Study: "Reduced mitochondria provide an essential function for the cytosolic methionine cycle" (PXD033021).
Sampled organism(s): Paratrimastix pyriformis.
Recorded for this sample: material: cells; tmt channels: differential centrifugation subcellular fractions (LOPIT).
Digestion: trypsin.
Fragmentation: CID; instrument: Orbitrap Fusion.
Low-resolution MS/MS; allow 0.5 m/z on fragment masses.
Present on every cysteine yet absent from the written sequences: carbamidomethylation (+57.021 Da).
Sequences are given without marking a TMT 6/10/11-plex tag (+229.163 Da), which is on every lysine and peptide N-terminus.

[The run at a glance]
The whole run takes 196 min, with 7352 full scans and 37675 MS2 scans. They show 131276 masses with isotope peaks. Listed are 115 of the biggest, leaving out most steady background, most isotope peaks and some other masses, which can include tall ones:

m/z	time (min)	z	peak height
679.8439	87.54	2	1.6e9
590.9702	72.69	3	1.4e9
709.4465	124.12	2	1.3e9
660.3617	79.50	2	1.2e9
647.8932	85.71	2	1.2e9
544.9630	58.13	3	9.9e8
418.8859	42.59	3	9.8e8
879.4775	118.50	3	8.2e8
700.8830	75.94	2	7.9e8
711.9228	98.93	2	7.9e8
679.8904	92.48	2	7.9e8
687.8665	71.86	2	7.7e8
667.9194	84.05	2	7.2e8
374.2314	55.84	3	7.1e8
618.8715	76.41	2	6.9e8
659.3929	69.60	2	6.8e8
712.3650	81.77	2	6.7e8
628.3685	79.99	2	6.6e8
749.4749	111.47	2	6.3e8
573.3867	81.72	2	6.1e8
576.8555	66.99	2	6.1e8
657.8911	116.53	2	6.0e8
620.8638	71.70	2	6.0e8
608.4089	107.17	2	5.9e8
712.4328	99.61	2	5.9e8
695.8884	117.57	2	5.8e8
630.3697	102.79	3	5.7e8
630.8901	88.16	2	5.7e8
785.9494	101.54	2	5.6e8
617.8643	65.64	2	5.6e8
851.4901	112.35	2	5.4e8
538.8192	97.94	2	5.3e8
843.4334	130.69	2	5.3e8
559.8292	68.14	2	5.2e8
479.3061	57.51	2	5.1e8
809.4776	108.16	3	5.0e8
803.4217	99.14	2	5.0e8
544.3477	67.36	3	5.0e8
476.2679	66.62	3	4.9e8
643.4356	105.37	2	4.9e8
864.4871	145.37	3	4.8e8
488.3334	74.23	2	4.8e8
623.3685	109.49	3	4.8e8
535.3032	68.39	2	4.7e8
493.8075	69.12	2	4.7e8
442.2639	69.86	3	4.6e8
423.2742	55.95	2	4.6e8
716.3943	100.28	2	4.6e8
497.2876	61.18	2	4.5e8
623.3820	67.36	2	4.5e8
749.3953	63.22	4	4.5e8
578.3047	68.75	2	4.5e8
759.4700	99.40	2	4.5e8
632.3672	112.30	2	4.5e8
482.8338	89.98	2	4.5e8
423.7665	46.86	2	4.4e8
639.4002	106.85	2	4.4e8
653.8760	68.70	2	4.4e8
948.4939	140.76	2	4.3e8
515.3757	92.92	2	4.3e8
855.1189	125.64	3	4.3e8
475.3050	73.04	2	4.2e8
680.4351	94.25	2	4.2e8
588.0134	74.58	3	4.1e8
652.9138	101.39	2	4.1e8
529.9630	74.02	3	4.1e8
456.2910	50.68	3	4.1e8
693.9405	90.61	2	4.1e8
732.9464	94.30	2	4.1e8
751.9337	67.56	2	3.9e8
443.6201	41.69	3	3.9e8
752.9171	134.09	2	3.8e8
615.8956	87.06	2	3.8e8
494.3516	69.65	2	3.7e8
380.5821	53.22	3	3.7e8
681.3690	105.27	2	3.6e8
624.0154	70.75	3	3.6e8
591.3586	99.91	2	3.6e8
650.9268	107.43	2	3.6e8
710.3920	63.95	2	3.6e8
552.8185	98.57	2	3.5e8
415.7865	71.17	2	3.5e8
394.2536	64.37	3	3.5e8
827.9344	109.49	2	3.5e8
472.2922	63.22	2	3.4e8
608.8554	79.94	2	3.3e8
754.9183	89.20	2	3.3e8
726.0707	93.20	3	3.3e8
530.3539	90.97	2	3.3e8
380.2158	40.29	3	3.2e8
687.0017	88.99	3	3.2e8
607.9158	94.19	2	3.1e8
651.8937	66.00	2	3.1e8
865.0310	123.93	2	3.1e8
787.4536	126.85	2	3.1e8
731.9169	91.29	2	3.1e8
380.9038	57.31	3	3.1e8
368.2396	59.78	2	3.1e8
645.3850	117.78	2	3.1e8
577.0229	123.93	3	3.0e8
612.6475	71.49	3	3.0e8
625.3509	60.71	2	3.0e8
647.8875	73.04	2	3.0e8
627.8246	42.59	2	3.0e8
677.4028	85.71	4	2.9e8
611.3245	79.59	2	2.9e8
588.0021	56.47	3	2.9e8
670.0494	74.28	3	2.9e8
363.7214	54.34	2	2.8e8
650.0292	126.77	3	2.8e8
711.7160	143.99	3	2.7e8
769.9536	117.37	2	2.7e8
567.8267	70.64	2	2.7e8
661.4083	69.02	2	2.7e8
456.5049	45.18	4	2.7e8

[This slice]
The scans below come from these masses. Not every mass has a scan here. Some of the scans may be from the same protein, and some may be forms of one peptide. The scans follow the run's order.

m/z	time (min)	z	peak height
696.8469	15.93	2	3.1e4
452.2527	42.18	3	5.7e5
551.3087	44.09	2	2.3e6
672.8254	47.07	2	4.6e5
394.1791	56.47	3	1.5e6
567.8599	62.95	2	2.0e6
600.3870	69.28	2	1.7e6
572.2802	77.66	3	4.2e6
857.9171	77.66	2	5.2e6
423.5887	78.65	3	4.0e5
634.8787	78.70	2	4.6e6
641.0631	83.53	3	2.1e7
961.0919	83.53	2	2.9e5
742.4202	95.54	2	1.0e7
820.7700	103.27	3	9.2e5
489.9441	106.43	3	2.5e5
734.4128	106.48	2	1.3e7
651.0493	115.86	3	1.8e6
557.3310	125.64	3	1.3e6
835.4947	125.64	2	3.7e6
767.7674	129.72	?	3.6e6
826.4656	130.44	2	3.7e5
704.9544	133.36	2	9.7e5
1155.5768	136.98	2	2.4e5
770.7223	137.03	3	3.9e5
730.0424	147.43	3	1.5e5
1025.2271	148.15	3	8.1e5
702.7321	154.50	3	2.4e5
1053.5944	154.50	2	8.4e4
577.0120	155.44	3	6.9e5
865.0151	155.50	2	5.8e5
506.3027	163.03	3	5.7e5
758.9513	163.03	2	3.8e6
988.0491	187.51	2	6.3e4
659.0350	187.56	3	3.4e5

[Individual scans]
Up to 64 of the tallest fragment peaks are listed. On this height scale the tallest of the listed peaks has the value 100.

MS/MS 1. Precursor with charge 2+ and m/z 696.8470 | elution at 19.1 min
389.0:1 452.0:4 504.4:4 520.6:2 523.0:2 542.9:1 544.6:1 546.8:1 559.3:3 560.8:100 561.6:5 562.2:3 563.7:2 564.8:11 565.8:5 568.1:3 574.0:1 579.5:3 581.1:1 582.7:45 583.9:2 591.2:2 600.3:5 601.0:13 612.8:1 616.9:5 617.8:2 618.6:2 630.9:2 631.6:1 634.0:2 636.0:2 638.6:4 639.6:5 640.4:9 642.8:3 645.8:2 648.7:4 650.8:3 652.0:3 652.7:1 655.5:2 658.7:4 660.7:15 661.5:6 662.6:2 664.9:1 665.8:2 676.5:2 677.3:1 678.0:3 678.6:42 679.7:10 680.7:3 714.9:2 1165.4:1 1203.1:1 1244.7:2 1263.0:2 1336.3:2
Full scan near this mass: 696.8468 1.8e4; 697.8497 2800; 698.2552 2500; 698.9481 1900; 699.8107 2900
Marked peaks: -
Top hit: no reliable match

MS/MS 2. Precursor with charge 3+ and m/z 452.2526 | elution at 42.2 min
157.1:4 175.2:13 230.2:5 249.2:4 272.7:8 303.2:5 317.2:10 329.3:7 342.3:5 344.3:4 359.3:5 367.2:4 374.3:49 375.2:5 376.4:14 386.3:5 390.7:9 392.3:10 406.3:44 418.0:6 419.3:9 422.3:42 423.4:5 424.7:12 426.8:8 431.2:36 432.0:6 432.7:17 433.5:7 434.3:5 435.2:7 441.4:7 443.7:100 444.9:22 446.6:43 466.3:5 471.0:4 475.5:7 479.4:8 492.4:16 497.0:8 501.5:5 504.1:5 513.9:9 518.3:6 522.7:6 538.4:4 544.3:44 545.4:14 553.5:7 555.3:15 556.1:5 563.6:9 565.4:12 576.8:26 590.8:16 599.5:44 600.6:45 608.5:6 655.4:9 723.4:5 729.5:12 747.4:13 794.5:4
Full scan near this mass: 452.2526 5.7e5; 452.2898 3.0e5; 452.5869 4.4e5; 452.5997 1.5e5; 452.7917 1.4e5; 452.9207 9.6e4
Marked peaks: 175.2 [y1 +R] | 544.3 [y5] | 272.7 [y5^2] | 432.7 [y7^2 +YR] | 513.9 [y8^2 +Y] | 329.3 [b1 +V] | 492.4 [b2 +Y] | 655.4 [b3 +Y] | 406.3 [b4^2 +R] | 555.3 [b7^2 +PSN] | 590.8 [b8^2 +A] | 157.1 [y1-H2O] | 446.6 [prec-H2O^3] | 545.4 [y5 isotope]
Top hit: VYYRPSNAR - 75%
Source protein: Peptidase M16C associated domain-containing protein (PAPYR_8697, A0ABQ8UEQ7), if the peptide is right

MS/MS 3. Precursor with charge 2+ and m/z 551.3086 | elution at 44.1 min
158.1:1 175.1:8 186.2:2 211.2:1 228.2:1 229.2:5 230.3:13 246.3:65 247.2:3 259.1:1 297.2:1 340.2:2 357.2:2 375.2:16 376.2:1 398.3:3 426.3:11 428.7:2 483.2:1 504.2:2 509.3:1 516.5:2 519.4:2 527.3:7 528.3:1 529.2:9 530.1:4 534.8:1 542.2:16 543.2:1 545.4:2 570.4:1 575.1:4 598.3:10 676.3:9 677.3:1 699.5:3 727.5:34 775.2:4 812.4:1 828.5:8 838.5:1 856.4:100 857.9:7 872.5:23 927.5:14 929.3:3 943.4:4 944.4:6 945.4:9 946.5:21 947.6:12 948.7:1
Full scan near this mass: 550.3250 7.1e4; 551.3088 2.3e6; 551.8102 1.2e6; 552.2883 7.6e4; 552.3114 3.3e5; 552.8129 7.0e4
Marked peaks: 175.1 [y1 +R] | 246.3 [y2 +A] | 375.2 [y3 +E] | 575.1 [y5 +AE] | 676.3 [y6 +T] | 775.2 [y7 +V] | 426.3 [b2 +PV] | 527.3 [b3 +T] | 598.3 [b4 +A] | 727.5 [b5 +E] | 856.4 [b6 +E] | 927.5 [b7 +A] | 229.2 [y2-NH3] | 398.3 [a2] | 699.5 [a5] | 828.5 [a6] | 542.2 [prec-H2O^2] | 376.2 [y3 isotope] | 528.3 [b3 isotope] | 677.3 [y6 isotope]
Top hit: PVTAEEAR - 99%
Source protein: isoleucine--tRNA ligase (PAPYR_809, A0ABQ8UWE3)

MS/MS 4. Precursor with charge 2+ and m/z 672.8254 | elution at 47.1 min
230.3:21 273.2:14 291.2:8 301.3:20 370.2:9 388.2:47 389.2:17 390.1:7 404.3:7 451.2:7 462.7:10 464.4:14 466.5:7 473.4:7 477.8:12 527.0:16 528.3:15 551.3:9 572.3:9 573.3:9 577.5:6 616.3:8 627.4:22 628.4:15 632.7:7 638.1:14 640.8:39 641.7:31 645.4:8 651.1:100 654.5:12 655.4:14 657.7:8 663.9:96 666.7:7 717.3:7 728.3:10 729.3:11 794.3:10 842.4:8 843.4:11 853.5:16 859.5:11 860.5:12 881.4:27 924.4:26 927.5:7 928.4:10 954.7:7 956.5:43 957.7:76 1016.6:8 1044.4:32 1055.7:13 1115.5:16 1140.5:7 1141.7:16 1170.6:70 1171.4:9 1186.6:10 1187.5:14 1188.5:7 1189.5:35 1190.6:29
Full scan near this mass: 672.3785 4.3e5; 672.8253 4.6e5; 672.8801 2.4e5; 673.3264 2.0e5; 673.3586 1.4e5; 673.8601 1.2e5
Marked peaks: 794.3 [y7] | 881.4 [y8 +S] | 1044.4 [y9 +Y] | 301.3 [b1 +A] | 464.4 [b2 +Y] | 551.3 [b3 +S] | 853.5 [b6 +STN] | 924.4 [b7 +A] | 1170.6 [b9 +MD] | 404.3 [y3-NH3] | 273.2 [y2-NH3 or a1] | 663.9 [prec-H2O^2] | 1171.4 [b9 isotope]
Top hit: AYSSTNAMDR - 99%
Source protein: isoleucine--tRNA ligase (PAPYR_809, A0ABQ8UWE3)

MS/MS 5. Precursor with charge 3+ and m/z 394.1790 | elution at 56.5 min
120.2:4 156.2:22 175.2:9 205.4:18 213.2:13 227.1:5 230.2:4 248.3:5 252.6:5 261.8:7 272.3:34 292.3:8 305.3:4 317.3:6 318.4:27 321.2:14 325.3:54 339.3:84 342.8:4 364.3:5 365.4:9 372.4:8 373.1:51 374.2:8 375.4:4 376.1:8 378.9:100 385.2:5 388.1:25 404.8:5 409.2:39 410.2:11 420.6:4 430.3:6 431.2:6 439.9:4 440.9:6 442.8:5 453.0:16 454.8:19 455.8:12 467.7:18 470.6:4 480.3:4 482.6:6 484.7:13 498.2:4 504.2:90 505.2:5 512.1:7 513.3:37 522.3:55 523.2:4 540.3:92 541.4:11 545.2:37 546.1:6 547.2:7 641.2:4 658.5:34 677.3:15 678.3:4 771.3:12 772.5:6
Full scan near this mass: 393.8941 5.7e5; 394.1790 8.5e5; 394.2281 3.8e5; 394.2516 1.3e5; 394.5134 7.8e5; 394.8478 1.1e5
Marked peaks: 156.2 [y1 +H] | 213.2 [y2 +G] | 373.1 [y3 +C] | 504.2 [y4 +M] | 252.6 [y4^2] | 641.2 [y5 +H] | 321.2 [y5^2] | 540.3 [b2 +YF] | 677.3 [b3 +H] | 339.3 [b3^2] | 404.8 [b4^2 +M] | 484.7 [b5^2 +C] | 513.3 [b6^2 +G] | 522.3 [b2-H2O] | 388.1 [prec-H2O^3] | 120.2 [immonium F] | 374.2 [y3 isotope] | 505.2 [y4 isotope] | 523.2 [b2-H2O isotope] | 541.4 [b2 isotope] | 678.3 [b3 isotope]
Top hit: YFHMCGH - 98%
Source protein: isoleucine--tRNA ligase (PAPYR_809, A0ABQ8UWE3)

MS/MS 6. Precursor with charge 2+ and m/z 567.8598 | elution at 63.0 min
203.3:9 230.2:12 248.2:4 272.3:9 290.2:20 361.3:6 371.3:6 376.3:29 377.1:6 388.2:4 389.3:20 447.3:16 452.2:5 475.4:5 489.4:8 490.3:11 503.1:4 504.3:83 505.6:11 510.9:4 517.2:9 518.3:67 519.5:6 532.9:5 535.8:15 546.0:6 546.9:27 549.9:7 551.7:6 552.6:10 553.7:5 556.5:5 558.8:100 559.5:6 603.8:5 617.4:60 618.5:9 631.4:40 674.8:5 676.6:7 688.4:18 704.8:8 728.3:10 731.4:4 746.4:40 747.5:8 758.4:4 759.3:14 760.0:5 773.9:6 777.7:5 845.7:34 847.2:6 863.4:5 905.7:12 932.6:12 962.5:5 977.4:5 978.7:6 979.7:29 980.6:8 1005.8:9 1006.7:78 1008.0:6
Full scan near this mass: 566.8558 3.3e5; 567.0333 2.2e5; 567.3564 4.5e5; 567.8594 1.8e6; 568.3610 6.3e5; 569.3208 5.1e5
Marked peaks: -
Top hit: no confident match

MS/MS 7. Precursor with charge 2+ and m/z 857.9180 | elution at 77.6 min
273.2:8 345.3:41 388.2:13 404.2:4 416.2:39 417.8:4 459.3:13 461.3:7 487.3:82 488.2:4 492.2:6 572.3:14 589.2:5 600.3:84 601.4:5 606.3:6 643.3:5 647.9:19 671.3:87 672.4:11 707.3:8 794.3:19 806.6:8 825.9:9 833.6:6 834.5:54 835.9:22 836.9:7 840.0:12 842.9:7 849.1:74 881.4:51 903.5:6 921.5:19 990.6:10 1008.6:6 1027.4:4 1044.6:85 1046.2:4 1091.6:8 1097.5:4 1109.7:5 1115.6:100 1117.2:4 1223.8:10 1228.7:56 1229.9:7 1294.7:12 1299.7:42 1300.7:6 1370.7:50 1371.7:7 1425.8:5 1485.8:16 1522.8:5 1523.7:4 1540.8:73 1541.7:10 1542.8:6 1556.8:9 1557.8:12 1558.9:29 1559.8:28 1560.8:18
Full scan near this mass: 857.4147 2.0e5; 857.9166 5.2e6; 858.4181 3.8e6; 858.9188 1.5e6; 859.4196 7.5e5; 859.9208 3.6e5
Against scan 4, the neutral mass is about 370.19 Da heavier. Shared peaks include scan 4's y7, y8 and y9. Moved by the same mass: that scan's b1 to 671.3 (b5 here), b2 to 834.5 (b6 here), b3 to 921.5 (b7 here), b6 to 1223.8 (b10 here), b7 to 1294.7 (b11 here).
Marked peaks: 492.2 [y4] | 606.3 [y5 +N] | 707.3 [y6 +T] | 794.3 [y7 +S] | 881.4 [y8 +S] | 1044.6 [y9 +Y] | 1115.6 [y10 +A] | 1228.7 [y11 +L] | 1299.7 [y12 +A] | 1370.7 [y13 +A] | 345.3 [b1 +D] | 416.2 [b2 +A] | 487.3 [b3 +A] | 600.3 [b4 +L] | 671.3 [b5 +A] | 834.5 [b6 +Y] | 921.5 [b7 +S] | 1008.6 [b8 +S] | 1109.7 [b9 +T] | 1223.8 [b10 +N] | 1294.7 [b11 +A] | 1425.8 [b12 +M] | 1540.8 [b13 +D] | 273.2 [y2-NH3] | 404.2 [y3-NH3] | 589.2 [y5-NH3] | 1027.4 [y9-NH3] | 1097.5 [y10-H2O] | 903.5 [b7-H2O] | 990.6 [b8-H2O] | 1091.6 [b9-H2O] | 1522.8 [b13-H2O] | 388.2 [a2] | 459.3 [a3] | 572.3 [a4] | 806.6 [a6] | 849.1 [prec-H2O^2] | 488.2 [b3 isotope] | 601.4 [b4 isotope] | 672.4 [b5 isotope] | 1300.7 [y12 isotope] | 1371.7 [y13 isotope] | 1541.7 [b13 isotope]
Top hit: DAALAYSSTNAMDR - 99%
Source protein: isoleucine--tRNA ligase (PAPYR_809, A0ABQ8UWE3)

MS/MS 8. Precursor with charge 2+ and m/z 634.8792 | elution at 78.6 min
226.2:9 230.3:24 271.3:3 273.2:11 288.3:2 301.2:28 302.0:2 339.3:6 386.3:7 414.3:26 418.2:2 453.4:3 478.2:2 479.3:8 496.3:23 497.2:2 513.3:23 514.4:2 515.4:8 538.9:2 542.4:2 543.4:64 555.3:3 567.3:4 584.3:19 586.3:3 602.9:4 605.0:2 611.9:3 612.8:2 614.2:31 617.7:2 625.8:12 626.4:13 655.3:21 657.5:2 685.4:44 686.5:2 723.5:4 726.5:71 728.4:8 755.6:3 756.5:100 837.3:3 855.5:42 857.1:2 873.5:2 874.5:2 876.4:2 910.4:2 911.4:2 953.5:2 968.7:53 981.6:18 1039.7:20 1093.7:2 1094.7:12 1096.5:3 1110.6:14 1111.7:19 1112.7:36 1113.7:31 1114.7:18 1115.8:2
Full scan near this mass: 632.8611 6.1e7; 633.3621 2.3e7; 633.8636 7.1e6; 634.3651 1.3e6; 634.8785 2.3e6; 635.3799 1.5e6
Marked peaks: 288.3 [y2 +LR] | 513.3 [y4 +PQ] | 584.3 [y5 +A] | 655.3 [y6 +A] | 726.5 [y7 +A] | 855.5 [y8 +E] | 968.7 [y9 +L] | 301.2 [b1 +A] | 414.3 [b2 +L] | 543.4 [b3 +E] | 685.4 [b5 +AA] | 756.5 [b6 +A] | 981.6 [b8 +PQ] | 1094.7 [b9 +L] | 271.3 [y2-NH3] | 496.3 [y4-NH3] | 567.3 [y5-NH3] | 273.2 [a1] | 386.3 [a2] | 515.4 [a3] | 625.8 [prec-H2O^2] | 497.2 [y4-NH3 isotope] | 514.4 [y4 isotope] | 686.5 [b5 isotope]
Top hit: ALEAAAPQLR - 99%
Source protein: protein disulfide-isomerase (PAPYR_3746, A0ABQ8ULF6)

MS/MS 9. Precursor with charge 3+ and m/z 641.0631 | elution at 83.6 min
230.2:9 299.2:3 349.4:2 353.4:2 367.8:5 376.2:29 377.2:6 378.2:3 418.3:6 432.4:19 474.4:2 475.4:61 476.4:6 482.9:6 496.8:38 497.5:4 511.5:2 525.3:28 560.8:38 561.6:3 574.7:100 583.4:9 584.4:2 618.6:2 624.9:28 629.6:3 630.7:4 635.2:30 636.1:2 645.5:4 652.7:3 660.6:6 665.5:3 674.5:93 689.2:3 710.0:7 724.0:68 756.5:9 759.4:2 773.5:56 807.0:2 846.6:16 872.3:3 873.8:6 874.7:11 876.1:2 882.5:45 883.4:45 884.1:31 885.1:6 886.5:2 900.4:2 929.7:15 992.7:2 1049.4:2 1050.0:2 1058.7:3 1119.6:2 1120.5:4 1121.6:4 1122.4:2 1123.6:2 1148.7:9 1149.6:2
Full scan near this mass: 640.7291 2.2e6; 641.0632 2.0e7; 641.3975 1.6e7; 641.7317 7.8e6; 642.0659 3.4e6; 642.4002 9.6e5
Marked peaks: 376.2 [y1 +K] | 475.4 [y2 +V] | 645.5 [y4 +AV] | 929.7 [y7 +GVQ] | 1058.7 [y8 +E] | 367.8 [b2^2 +FK] | 432.4 [b3^2 +E] | 992.7 [b4 +E] | 496.8 [b4^2] | 525.3 [b5^2 +G] | 1148.7 [b6 +V] | 674.5 [b8^2 +QA] | 724.0 [b9^2 +V] | 756.5 [y5-NH3] | 846.6 [b3-NH3] | 665.5 [b8-H2O^2] | 574.7 [b6^2 or y3] | 773.5 [y5 or b10^2] | 635.2 [prec-H2O^3] | 476.4 [y2 isotope] | 1149.6 [b6 isotope]
Top hit: FKEEGVQAVVK - 99%
Source protein: isoleucine--tRNA ligase (PAPYR_809, A0ABQ8UWE3)

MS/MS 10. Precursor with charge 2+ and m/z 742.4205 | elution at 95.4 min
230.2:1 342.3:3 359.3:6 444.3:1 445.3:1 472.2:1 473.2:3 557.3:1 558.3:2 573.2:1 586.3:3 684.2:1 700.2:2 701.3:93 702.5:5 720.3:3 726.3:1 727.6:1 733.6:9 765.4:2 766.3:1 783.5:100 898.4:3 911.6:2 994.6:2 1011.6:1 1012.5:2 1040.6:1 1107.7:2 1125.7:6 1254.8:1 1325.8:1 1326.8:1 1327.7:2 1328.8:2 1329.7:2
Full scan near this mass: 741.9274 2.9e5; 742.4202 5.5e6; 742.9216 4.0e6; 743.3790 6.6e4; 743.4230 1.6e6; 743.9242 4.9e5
Marked peaks: 783.5 [y7] | 898.4 [y8 +D] | 473.2 [b2 +EN] | 586.3 [b3 +I] | 701.3 [b4 +D] | 911.6 [b6 +PI] | 342.3 [y3-NH3] | 558.3 [a3] | 733.6 [prec-H2O^2] | 702.5 [b4 isotope]
Top hit: ENIDPITIPSR - 98%
Source protein: isoleucine--tRNA ligase (PAPYR_809, A0ABQ8UWE3)

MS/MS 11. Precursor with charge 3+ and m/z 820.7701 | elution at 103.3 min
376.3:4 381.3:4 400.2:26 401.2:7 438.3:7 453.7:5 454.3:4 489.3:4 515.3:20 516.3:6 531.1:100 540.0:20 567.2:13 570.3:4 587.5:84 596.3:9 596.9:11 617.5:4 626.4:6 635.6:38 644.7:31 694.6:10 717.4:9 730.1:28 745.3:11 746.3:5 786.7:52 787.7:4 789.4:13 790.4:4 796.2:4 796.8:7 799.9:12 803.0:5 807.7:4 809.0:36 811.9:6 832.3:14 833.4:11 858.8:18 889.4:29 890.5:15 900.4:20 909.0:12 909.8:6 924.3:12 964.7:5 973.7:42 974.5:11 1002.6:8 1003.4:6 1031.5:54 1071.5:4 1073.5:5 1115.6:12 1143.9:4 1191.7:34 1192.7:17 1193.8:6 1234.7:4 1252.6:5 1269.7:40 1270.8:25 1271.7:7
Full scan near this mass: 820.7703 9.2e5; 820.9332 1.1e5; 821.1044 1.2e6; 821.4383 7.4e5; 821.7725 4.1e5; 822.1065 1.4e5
Marked peaks: 400.2 [y4] | 515.3 [y5 +D] | 745.3 [y7 +TE] | 832.3 [y8 +S] | 889.4 [y9 +G] | 1002.6 [y10 +I] | 1073.5 [y11 +A] | 1269.7 [y13 +PV] | 635.6 [y13^2] | 567.2 [b3 +HEA] | 489.3 [b7^2] | 540.0 [b8^2 +T] | 1191.7 [b9 +I] | 596.3 [b9^2] | 694.6 [b11^2 +PV] | 730.1 [b12^2 +A] | 786.7 [b13^2 +I] | 858.8 [b15^2 +GS] | 909.0 [b16^2 +T] | 973.7 [b17^2 +E] | 1031.5 [b18^2 +D] | 1143.9 [b21^2 +PAG] | 1252.6 [y13-NH3] | 964.7 [b17-H2O^2] | 401.2 [y4 isotope] | 516.3 [y5 isotope] | 746.3 [y7 isotope] | 890.5 [y9 isotope] | 1003.4 [y10 isotope] | 1192.7 [b9 isotope] | 1270.8 [y13 isotope]
Top hit: HEAPLEATIPVAIGSTEDPAGR - 99%
Source protein: Peptidase M16C associated domain-containing protein (PAPYR_8697, A0ABQ8UEQ7)

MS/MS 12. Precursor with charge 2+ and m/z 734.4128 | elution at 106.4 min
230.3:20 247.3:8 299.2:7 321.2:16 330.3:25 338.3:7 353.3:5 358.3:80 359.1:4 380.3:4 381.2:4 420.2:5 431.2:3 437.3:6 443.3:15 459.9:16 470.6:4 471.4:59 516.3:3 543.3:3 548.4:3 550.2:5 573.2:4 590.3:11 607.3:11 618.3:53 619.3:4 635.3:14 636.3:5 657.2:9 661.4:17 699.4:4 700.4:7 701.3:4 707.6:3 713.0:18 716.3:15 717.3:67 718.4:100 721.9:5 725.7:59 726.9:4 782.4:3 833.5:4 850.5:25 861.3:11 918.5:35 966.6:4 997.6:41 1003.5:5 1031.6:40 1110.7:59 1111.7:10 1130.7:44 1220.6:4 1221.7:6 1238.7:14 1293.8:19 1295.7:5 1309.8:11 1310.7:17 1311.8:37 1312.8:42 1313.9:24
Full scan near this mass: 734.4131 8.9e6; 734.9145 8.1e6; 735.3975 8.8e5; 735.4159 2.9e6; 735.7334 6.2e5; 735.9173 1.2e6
Marked peaks: 338.3 [y2 +YR] | 437.3 [y3 +V] | 607.3 [y5 +GL] | 850.5 [y7 +DQ] | 997.6 [y8 +F] | 1110.7 [y9 +L] | 358.3 [b1 +Q] | 471.4 [b2 +L] | 618.3 [b3 +F] | 918.5 [b6 +DQG] | 1031.6 [b7 +L] | 1130.7 [b8 +V] | 1293.8 [b9 +Y] | 321.2 [y2-NH3] | 420.2 [y3-NH3] | 718.4 [y6-NH3] | 716.3 [b4-NH3] | 330.3 [a1] | 443.3 [a2] | 590.3 [a3 or y5-NH3] | 725.7 [prec-H2O^2] | 359.1 [b1 isotope] | 619.3 [b3 isotope] | 1111.7 [y9 isotope]
Top hit: QLFDQGLVYR - 99%
Source protein: isoleucine--tRNA ligase (PAPYR_809, A0ABQ8UWE3)

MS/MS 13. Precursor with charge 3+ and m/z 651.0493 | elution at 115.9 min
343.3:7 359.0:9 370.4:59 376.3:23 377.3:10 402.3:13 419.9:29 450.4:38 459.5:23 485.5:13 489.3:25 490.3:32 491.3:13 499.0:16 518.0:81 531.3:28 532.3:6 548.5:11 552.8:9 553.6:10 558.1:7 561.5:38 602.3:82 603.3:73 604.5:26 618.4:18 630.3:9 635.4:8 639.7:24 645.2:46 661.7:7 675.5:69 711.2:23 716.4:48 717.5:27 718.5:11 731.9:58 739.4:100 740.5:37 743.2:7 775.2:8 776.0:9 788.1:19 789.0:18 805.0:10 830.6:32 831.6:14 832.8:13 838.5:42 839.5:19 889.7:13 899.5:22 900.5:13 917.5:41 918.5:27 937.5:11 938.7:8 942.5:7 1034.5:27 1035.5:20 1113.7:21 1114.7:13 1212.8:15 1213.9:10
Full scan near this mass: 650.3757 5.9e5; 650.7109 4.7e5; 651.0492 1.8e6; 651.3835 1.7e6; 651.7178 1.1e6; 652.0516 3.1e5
Marked peaks: 402.3 [y3 +NLR] | 531.3 [y4 +E] | 602.3 [y5 +A] | 739.4 [y6 +H] | 370.4 [y6^2] | 838.5 [y7 +V] | 419.9 [y7^2] | 937.5 [y8 +V] | 1034.5 [y9 +P] | 518.0 [y9^2] | 561.5 [y10^2 +S] | 618.4 [y11^2 +N] | 450.4 [y12^3 +I] | 731.9 [y13^2 +L] | 805.0 [y14^2 +F] | 343.3 [b1 +L] | 490.3 [b2 +F] | 716.4 [b4 +LI] | 830.6 [b5 +N] | 917.5 [b6 +S] | 1113.7 [b8 +PV] | 1212.8 [b9 +V] | 711.2 [b11^2 +HA] | 776.0 [b12^2 +E] | 899.5 [b6-H2O] | 499.0 [b7-H2O^2] | 548.5 [b8-H2O^2] | 645.2 [prec-H2O^3] | 491.3 [b2 isotope] | 532.3 [y4 isotope] | 717.5 [b4 isotope] | 740.5 [y6 isotope] | 831.6 [b5 isotope] | 839.5 [y7 isotope] | 918.5 [b6 isotope] | 938.7 [y8 isotope] | 1035.5 [y9 isotope] | 1114.7 [b8 isotope] | 1213.9 [b9 isotope]
Top hit: LFLINSPVVHAENLR - 99%
Source protein: isoleucine--tRNA ligase (PAPYR_809, A0ABQ8UWE3)

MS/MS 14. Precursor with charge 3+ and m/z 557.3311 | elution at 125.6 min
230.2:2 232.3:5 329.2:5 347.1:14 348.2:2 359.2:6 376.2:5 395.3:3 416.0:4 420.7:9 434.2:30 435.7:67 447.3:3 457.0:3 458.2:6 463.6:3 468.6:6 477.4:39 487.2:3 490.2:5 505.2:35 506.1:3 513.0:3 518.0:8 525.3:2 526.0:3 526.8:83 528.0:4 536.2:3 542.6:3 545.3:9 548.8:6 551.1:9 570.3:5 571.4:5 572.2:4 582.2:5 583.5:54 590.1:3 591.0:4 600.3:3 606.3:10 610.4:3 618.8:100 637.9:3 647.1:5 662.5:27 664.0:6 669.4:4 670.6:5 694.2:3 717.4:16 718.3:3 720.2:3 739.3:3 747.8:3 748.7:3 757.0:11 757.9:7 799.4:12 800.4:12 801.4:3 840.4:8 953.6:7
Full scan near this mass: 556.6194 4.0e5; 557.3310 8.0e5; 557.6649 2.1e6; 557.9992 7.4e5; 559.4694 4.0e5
Marked peaks: 232.3 [y2 +GR] | 347.1 [y3 +D] | 434.2 [y4 +S] | 505.2 [y5 +A] | 717.4 [y7 +VL] | 359.2 [y7^2] | 551.1 [y11^2] | 664.0 [y13^2 +LI] | 669.4 [b4] | 840.4 [b6 +NG] | 420.7 [b6^2] | 953.6 [b7 +L] | 477.4 [b7^2] | 526.8 [b8^2 +V] | 583.5 [b9^2 +L] | 618.8 [b10^2 +A] | 662.5 [b11^2 +S] | 487.2 [y5-H2O] | 518.0 [b8-H2O^2] | 506.1 [y5 isotope] | 718.3 [y7 isotope]
Top hit: NLIVNGLVLASDGR - 99%
Source protein: isoleucine--tRNA ligase (PAPYR_809, A0ABQ8UWE3)

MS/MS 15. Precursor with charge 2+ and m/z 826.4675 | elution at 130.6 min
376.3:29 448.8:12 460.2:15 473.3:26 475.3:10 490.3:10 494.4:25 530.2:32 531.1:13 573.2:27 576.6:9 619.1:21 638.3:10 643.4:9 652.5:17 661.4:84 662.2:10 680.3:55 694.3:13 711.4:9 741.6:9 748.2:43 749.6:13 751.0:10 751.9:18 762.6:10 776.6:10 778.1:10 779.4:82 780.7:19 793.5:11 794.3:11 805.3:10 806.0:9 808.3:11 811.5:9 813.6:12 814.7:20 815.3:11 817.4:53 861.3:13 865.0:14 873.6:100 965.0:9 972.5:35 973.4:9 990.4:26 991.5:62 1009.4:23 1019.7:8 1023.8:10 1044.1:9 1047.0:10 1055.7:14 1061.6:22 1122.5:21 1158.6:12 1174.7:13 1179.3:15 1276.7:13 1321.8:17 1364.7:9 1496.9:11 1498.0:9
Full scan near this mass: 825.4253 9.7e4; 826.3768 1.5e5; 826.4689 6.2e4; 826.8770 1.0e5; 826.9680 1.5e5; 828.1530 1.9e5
Marked peaks: 376.3 [y1 +K] | 475.3 [y2 +V] | 661.4 [y3 +W] | 776.6 [y4 +D] | 873.6 [y5 +P] | 972.5 [y6 +V] | 1158.6 [y7 +W] | 1321.8 [y8 +Y] | 494.4 [b2 +TY] | 680.3 [b3 +W] | 779.4 [b4 +V] | 991.5 [b6 +PD] | 1276.7 [b8 +WV] | 643.4 [y3-H2O] | 652.5 [a3 or y8-H2O^2] | 817.4 [prec-H2O^2] | 662.2 [y3 isotope]
Top hit: TYWVPDWVK - 99%
Source protein: isoleucine--tRNA ligase (PAPYR_809, A0ABQ8UWE3)

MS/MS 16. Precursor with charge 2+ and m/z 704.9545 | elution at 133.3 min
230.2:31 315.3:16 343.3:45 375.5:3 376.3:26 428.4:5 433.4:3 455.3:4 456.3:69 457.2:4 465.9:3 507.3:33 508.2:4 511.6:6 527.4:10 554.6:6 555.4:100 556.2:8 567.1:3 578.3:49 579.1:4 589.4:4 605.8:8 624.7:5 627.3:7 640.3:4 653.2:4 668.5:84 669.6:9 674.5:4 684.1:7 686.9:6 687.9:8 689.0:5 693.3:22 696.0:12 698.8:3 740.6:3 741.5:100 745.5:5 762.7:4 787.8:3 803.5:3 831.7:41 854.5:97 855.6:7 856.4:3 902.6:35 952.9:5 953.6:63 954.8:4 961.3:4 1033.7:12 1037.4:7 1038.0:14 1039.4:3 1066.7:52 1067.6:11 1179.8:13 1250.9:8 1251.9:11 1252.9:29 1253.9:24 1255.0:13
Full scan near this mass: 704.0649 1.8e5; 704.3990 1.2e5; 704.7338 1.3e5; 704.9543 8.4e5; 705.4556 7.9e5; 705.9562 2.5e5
Marked peaks: 376.3 [y1 +K] | 507.3 [y2 +M] | 578.3 [y3 +A] | 741.5 [y4 +Y] | 854.5 [y5 +I] | 953.6 [y6 +V] | 1066.7 [y7 +L] | 343.3 [b1 +L] | 456.3 [b2 +L] | 555.4 [b3 +V] | 668.5 [b4 +I] | 831.7 [b5 +Y] | 902.6 [b6 +A] | 1033.7 [b7 +M] | 315.3 [a1] | 428.4 [a2] | 527.4 [a3] | 696.0 [prec-H2O^2] | 457.2 [b2 isotope] | 508.2 [y2 isotope] | 579.1 [y3 isotope] | 669.6 [b4 isotope] | 855.6 [y5 isotope] | 1067.6 [y7 isotope]
Top hit: LLVIYAMK - 99%
Source protein: protein disulfide-isomerase (PAPYR_3746, A0ABQ8ULF6)

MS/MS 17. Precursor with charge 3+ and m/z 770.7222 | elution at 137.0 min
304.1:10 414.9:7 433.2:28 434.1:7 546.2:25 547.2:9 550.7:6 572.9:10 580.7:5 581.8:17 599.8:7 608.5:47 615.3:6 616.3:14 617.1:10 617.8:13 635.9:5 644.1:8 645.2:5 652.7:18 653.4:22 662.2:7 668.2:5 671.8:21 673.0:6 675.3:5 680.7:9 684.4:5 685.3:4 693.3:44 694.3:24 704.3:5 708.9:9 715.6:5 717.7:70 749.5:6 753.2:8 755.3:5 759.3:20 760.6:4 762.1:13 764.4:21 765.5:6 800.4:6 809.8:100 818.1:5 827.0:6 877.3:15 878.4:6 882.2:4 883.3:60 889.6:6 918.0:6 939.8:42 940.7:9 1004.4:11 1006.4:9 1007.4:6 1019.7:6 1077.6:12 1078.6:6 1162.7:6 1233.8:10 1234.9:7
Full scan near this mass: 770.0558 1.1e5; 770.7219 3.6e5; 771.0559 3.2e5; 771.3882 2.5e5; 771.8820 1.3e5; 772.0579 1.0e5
Marked peaks: 304.1 [y2 +ER] | 433.2 [y3 +E] | 546.2 [y4 +L] | 693.3 [y5 +F] | 764.4 [y6 +A] | 877.3 [y7 +L] | 1006.4 [y8 +E] | 1077.6 [y9 +A] | 616.3 [b3 +CII] | 889.6 [b6 +TGD] | 1162.7 [b9 +GDT] | 581.8 [b9^2] | 1233.8 [b10 +A] | 617.8 [b10^2] | 652.7 [b11^2 +A] | 717.7 [b12^2 +E] | 809.8 [b14^2 +LA] | 883.3 [b15^2 +F] | 939.8 [b16^2 +L] | 1004.4 [b17^2 +E] | 675.3 [y5-H2O] | 572.9 [b9-H2O^2] | 608.5 [b10-H2O^2] | 800.4 [b14-H2O^2] | 434.1 [y3 isotope] | 547.2 [y4 isotope] | 694.3 [y5 isotope] | 765.5 [y6 isotope] | 878.4 [y7 isotope] | 1007.4 [y8 isotope] | 1078.6 [y9 isotope] | 1234.9 [b10 isotope]
Top hit: CIITGDGDTAAELAFLEER - 99%
Source protein: Peptidase M16C associated domain-containing protein (PAPYR_8697, A0ABQ8UEQ7)

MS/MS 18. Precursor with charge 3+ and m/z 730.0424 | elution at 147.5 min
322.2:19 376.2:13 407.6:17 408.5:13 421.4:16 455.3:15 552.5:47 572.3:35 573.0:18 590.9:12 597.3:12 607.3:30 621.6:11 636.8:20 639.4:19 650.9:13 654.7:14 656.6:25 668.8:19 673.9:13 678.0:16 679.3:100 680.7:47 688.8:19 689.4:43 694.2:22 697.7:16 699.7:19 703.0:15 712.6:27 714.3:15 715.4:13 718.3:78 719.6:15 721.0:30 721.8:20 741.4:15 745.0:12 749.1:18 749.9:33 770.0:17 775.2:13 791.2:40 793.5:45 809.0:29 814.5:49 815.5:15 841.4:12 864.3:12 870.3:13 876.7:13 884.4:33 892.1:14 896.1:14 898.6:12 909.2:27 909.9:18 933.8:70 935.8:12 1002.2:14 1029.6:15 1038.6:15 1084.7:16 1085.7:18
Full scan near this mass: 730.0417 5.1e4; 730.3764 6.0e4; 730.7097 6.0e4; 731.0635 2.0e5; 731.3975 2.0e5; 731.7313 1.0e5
Marked peaks: 322.2 [y2 +FR] | 421.4 [y3 +V] | 607.3 [y4 +W] | 793.5 [y5 +W] | 809.0 [y12^2] | 572.3 [b3 +TLQ] | 791.2 [b11^2] | 884.4 [b12^2 +W] | 933.8 [b13^2 +V] | 689.4 [b10-H2O^2]
Top hit: TLQPTYM[+15.9949]ESVWWVFR - 75%
Source protein: isoleucine--tRNA ligase (PAPYR_809, A0ABQ8UWE3), if the peptide is right

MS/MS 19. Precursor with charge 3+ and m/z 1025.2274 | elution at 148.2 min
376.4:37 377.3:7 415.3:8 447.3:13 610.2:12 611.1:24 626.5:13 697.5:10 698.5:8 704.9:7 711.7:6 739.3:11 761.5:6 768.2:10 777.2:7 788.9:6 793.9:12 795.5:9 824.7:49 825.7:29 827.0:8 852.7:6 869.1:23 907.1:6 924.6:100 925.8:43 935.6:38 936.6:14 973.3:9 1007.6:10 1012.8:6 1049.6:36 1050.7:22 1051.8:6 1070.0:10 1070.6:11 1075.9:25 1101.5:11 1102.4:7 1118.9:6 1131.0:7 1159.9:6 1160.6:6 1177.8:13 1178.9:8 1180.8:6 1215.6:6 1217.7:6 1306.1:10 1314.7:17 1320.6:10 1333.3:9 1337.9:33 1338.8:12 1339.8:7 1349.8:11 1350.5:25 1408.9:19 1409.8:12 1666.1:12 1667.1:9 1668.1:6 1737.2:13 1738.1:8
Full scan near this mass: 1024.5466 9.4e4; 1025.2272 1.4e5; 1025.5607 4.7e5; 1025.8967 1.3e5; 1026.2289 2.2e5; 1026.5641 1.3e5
Marked peaks: 376.4 [y1 +K] | 447.3 [y2 +A] | 610.2 [y3 +Y] | 739.3 [y4 +E] | 935.6 [y6 +PV] | 1049.6 [y7 +N] | 1177.8 [y8 +Q] | 1337.9 [y9 +C] | 1408.9 [y10 +A] | 704.9 [y10^2] | 761.5 [y11^2 +L] | 1075.9 [y17^2] | 626.5 [b4] | 697.5 [b5 +A] | 924.6 [b7 +QV] | 777.2 [b13^2] | 1666.1 [b14 +L] | 1737.2 [b15 +A] | 1070.0 [b18^2 +CQN] | 1118.9 [b19^2 +P] | 1349.8 [b23^2] | 1160.6 [y8-NH3] | 768.2 [b13-H2O^2] | 824.7 [b14-H2O^2] | 377.3 [y1 isotope] | 936.6 [y6 isotope] | 1050.7 [y7 isotope] | 1178.9 [y8 isotope] | 1409.8 [y10 isotope] | 1667.1 [b14 isotope] | 1738.1 [b15 isotope]
Top hit: LVALAQVPSDDLTLACQNPVEYAK - 99%
Source protein: Uncharacterized protein (PAPYR_6547, A0ABQ8UF06)

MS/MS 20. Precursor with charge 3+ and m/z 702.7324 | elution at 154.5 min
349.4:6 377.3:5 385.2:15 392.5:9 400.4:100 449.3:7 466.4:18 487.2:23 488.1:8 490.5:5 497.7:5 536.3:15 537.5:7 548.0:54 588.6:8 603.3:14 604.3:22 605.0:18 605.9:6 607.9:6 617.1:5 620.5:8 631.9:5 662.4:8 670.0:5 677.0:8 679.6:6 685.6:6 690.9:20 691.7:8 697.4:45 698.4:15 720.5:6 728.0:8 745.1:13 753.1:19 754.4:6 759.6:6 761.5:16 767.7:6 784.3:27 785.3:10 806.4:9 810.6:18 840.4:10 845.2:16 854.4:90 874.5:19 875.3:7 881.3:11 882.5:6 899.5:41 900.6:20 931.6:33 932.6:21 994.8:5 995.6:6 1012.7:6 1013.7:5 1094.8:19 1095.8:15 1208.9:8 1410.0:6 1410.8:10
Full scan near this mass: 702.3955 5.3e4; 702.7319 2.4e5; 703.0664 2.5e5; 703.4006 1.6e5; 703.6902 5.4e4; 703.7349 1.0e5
Marked peaks: 400.4 [y4] | 487.2 [y5 +S] | 697.4 [y7 +PL] | 784.3 [y8 +S] | 899.5 [y9 +D] | 1012.7 [y10 +L] | 588.6 [y11^2 +Y] | 617.1 [y12^2 +G] | 377.3 [b1 +F] | 490.5 [b2 +I] | 603.3 [b3 +I] | 761.5 [b5 +GT] | 874.5 [b6 +I] | 931.6 [b7 +G] | 466.4 [b7^2] | 1094.8 [b8 +Y] | 548.0 [b8^2] | 604.3 [b9^2 +L] | 1410.0 [b11 +DS] | 810.6 [b13^2 +PL] | 854.4 [b14^2 +S] | 607.9 [y12-H2O^2] | 745.1 [b12-H2O^2] | 845.2 [b14-H2O^2] | 488.1 [y5 isotope] | 698.4 [y7 isotope] | 785.3 [y8 isotope] | 875.3 [b6 isotope] | 900.6 [y9 isotope] | 932.6 [b7 isotope] | 1095.8 [b8 isotope]
Top hit: FIIGTIGYLDSPLSPGAR - 99%
Source protein: Peptidase M16C associated domain-containing protein (PAPYR_8697, A0ABQ8UEQ7)

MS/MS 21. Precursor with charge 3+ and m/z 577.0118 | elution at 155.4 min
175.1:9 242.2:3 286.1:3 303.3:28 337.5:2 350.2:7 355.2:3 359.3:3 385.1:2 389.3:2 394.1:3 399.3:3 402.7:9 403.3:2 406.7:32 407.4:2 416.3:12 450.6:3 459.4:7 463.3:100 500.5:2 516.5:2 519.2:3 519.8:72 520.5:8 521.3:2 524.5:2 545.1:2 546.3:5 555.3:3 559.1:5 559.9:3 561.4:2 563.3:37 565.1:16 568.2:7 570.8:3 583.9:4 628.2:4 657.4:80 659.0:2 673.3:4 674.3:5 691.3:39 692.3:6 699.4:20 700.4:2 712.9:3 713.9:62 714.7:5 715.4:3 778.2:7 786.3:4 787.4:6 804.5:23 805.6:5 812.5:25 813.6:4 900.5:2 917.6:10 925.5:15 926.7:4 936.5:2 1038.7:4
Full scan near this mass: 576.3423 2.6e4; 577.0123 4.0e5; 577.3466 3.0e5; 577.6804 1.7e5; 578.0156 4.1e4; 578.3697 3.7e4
Marked peaks: 175.1 [y1 +R] | 303.3 [y2 +Q] | 416.3 [y3 +L] | 563.3 [y4 +F] | 691.3 [y5 +Q] | 804.5 [y6 +I] | 402.7 [y6^2] | 917.6 [y7 +L] | 459.4 [y7^2] | 359.3 [b1 +E] | 699.4 [b5] | 812.5 [b6 +L] | 406.7 [b6^2] | 925.5 [b7 +L] | 463.3 [b7^2] | 1038.7 [b8 +I] | 519.8 [b8^2] | 583.9 [b9^2 +Q] | 657.4 [b10^2 +F] | 713.9 [b11^2 +L] | 546.3 [y4-NH3] | 674.3 [y5-NH3] | 692.3 [y5 isotope] | 700.4 [b5 isotope] | 805.6 [y6 isotope] | 813.6 [b6 isotope]
Top hit: EPTAALLIQFLQR - 99%
Source protein: Uncharacterized protein (PAPYR_6547, A0ABQ8UF06)

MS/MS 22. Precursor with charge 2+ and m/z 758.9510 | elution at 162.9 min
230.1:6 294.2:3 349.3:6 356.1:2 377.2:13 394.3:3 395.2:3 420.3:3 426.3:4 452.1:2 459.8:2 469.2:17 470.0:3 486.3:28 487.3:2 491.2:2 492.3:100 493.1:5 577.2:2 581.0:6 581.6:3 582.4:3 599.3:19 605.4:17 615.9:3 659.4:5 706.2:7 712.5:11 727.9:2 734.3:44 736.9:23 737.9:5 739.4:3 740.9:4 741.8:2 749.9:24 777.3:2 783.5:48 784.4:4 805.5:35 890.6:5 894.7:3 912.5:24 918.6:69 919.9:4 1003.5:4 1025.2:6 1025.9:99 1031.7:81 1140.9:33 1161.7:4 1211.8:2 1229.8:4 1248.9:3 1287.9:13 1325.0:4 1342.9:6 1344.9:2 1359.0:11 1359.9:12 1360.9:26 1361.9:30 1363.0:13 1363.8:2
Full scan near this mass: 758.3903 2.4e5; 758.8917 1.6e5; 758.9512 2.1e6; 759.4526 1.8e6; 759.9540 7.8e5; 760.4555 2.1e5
Marked peaks: 486.3 [y4] | 599.3 [y5 +L] | 712.5 [y6 +L] | 783.5 [y7 +A] | 912.5 [y8 +E] | 1025.9 [y9 +L] | 1140.9 [y10 +D] | 377.2 [b1 +F] | 492.3 [b2 +D] | 605.4 [b3 +L] | 734.3 [b4 +E] | 805.5 [b5 +A] | 918.6 [b6 +L] | 1031.7 [b7 +L] | 1229.8 [b9 +PT] | 1342.9 [b10 +L] | 469.2 [y4-NH3] | 894.7 [y8-H2O] | 1211.8 [b9-H2O] | 349.3 [a1] | 749.9 [prec-H2O^2] | 487.3 [y4 isotope] | 493.1 [b2 isotope] | 784.4 [y7 isotope]
Top hit: FDLEALLPTLR - 99%
Source protein: protein disulfide-isomerase (PAPYR_3746, A0ABQ8ULF6)

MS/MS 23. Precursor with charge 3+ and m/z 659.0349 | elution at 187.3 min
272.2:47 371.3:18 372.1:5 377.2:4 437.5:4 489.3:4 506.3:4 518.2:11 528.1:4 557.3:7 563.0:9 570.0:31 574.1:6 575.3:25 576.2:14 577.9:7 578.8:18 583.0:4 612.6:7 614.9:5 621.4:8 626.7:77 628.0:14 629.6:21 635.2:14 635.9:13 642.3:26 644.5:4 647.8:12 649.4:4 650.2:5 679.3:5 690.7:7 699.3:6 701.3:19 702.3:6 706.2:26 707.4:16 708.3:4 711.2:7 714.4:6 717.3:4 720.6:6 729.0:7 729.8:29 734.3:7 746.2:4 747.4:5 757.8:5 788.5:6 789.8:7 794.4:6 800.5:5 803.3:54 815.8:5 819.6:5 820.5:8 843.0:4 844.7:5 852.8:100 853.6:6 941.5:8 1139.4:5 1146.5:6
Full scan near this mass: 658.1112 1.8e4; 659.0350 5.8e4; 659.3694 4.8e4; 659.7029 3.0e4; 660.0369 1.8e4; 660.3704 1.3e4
Marked peaks: 272.2 [y2 +PR] | 371.3 [y3 +V] | 518.2 [y4 +F] | 575.3 [y5 +G] | 706.2 [y6 +M] | 819.6 [y7 +I] | 788.5 [y14^2] | 699.3 [b5] | 941.5 [b7 +IE] | 578.8 [b9^2 +NT] | 635.2 [b10^2 +I] | 701.3 [b11^2 +M] | 803.3 [b13^2 +GF] | 852.8 [b14^2 +V] | 557.3 [y5-H2O] | 570.0 [b9-H2O^2] | 626.7 [b10-H2O^2] | 729.8 [b12^2 or y13-H2O^2]
Top hit: AVVEAIENTIMGFVPR - 99%
Source protein: Uncharacterized protein (PAPYR_6547, A0ABQ8UF06)

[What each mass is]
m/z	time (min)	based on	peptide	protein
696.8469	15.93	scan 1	unlabelled	-
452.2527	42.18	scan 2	VYYRPSNAR (uncertain)	Peptidase M16C associated domain-containing protein (A0ABQ8UEQ7), if the peptide is right
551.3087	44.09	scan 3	PVTAEEAR	isoleucine--tRNA ligase (A0ABQ8UWE3)
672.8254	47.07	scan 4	AYSSTNAMDR	isoleucine--tRNA ligase (A0ABQ8UWE3)
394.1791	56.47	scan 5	YFHMCGH	isoleucine--tRNA ligase (A0ABQ8UWE3)
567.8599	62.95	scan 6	unlabelled	-
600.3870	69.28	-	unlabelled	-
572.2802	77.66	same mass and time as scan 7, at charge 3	DAALAYSSTNAMDR	isoleucine--tRNA ligase (A0ABQ8UWE3)
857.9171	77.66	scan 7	DAALAYSSTNAMDR	isoleucine--tRNA ligase (A0ABQ8UWE3)
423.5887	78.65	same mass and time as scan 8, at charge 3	ALEAAAPQLR	protein disulfide-isomerase (A0ABQ8ULF6)
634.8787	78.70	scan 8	ALEAAAPQLR	protein disulfide-isomerase (A0ABQ8ULF6)
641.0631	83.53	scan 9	FKEEGVQAVVK	isoleucine--tRNA ligase (A0ABQ8UWE3)
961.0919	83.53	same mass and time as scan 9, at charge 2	FKEEGVQAVVK	isoleucine--tRNA ligase (A0ABQ8UWE3)
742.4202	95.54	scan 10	ENIDPITIPSR	isoleucine--tRNA ligase (A0ABQ8UWE3)
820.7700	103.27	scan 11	HEAPLEATIPVAIGSTEDPAGR	Peptidase M16C associated domain-containing protein (A0ABQ8UEQ7)
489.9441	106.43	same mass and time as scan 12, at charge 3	QLFDQGLVYR	isoleucine--tRNA ligase (A0ABQ8UWE3)
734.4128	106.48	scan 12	QLFDQGLVYR	isoleucine--tRNA ligase (A0ABQ8UWE3)
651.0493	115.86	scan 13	LFLINSPVVHAENLR	isoleucine--tRNA ligase (A0ABQ8UWE3)
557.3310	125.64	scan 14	NLIVNGLVLASDGR	isoleucine--tRNA ligase (A0ABQ8UWE3)
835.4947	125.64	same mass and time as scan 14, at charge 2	NLIVNGLVLASDGR	isoleucine--tRNA ligase (A0ABQ8UWE3)
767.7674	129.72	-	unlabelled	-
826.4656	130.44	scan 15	TYWVPDWVK	isoleucine--tRNA ligase (A0ABQ8UWE3)
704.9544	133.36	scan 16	LLVIYAMK	protein disulfide-isomerase (A0ABQ8ULF6)
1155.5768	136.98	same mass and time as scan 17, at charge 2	CIITGDGDTAAELAFLEER	Peptidase M16C associated domain-containing protein (A0ABQ8UEQ7)
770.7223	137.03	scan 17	CIITGDGDTAAELAFLEER	Peptidase M16C associated domain-containing protein (A0ABQ8UEQ7)
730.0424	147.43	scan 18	TLQPTYM[+15.9949]ESVWWVFR (uncertain)	isoleucine--tRNA ligase (A0ABQ8UWE3), if the peptide is right
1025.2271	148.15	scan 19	LVALAQVPSDDLTLACQNPVEYAK	Uncharacterized protein (A0ABQ8UF06)
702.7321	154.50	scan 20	FIIGTIGYLDSPLSPGAR	Peptidase M16C associated domain-containing protein (A0ABQ8UEQ7)
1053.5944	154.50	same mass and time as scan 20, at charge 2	FIIGTIGYLDSPLSPGAR	Peptidase M16C associated domain-containing protein (A0ABQ8UEQ7)
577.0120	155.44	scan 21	EPTAALLIQFLQR	Uncharacterized protein (A0ABQ8UF06)
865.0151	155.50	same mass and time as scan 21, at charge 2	EPTAALLIQFLQR	Uncharacterized protein (A0ABQ8UF06)
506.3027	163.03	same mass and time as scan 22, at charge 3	FDLEALLPTLR	protein disulfide-isomerase (A0ABQ8ULF6)
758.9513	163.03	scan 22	FDLEALLPTLR	protein disulfide-isomerase (A0ABQ8ULF6)
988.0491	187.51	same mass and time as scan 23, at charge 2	AVVEAIENTIMGFVPR	Uncharacterized protein (A0ABQ8UF06)
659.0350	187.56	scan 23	AVVEAIENTIMGFVPR	Uncharacterized protein (A0ABQ8UF06)

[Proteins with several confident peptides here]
- Scans 3, 4, 5, 7, 9, 10, 12, 13, 14 and 15: 10 peptides of isoleucine--tRNA ligase (PAPYR_809, A0ABQ8UWE3). These scans cover residues 71-77, 168-177, 434-442, 503-513, 588-601, 627-652, 682-695 and 780-787 of its 1092 residues. Scan 18 may belong here too.
- Scans 8, 16 and 22: 3 peptides of protein disulfide-isomerase (PAPYR_3746, A0ABQ8ULF6). These scans cover residues 232-241, 476-486 and 582-589 of its 682 residues.
- Scans 11, 17 and 20: 3 peptides of Peptidase M16C associated domain-containing protein (PAPYR_8697, A0ABQ8UEQ7). These scans cover residues 232-250, 299-320 and 1362-1379 of its 1475 residues. Scan 2 may belong here too.
- Scans 19, 21 and 23: 3 peptides of Uncharacterized protein (PAPYR_6547, A0ABQ8UF06). These scans cover residues 34-46, 355-378 and 784-799 of its 1168 residues.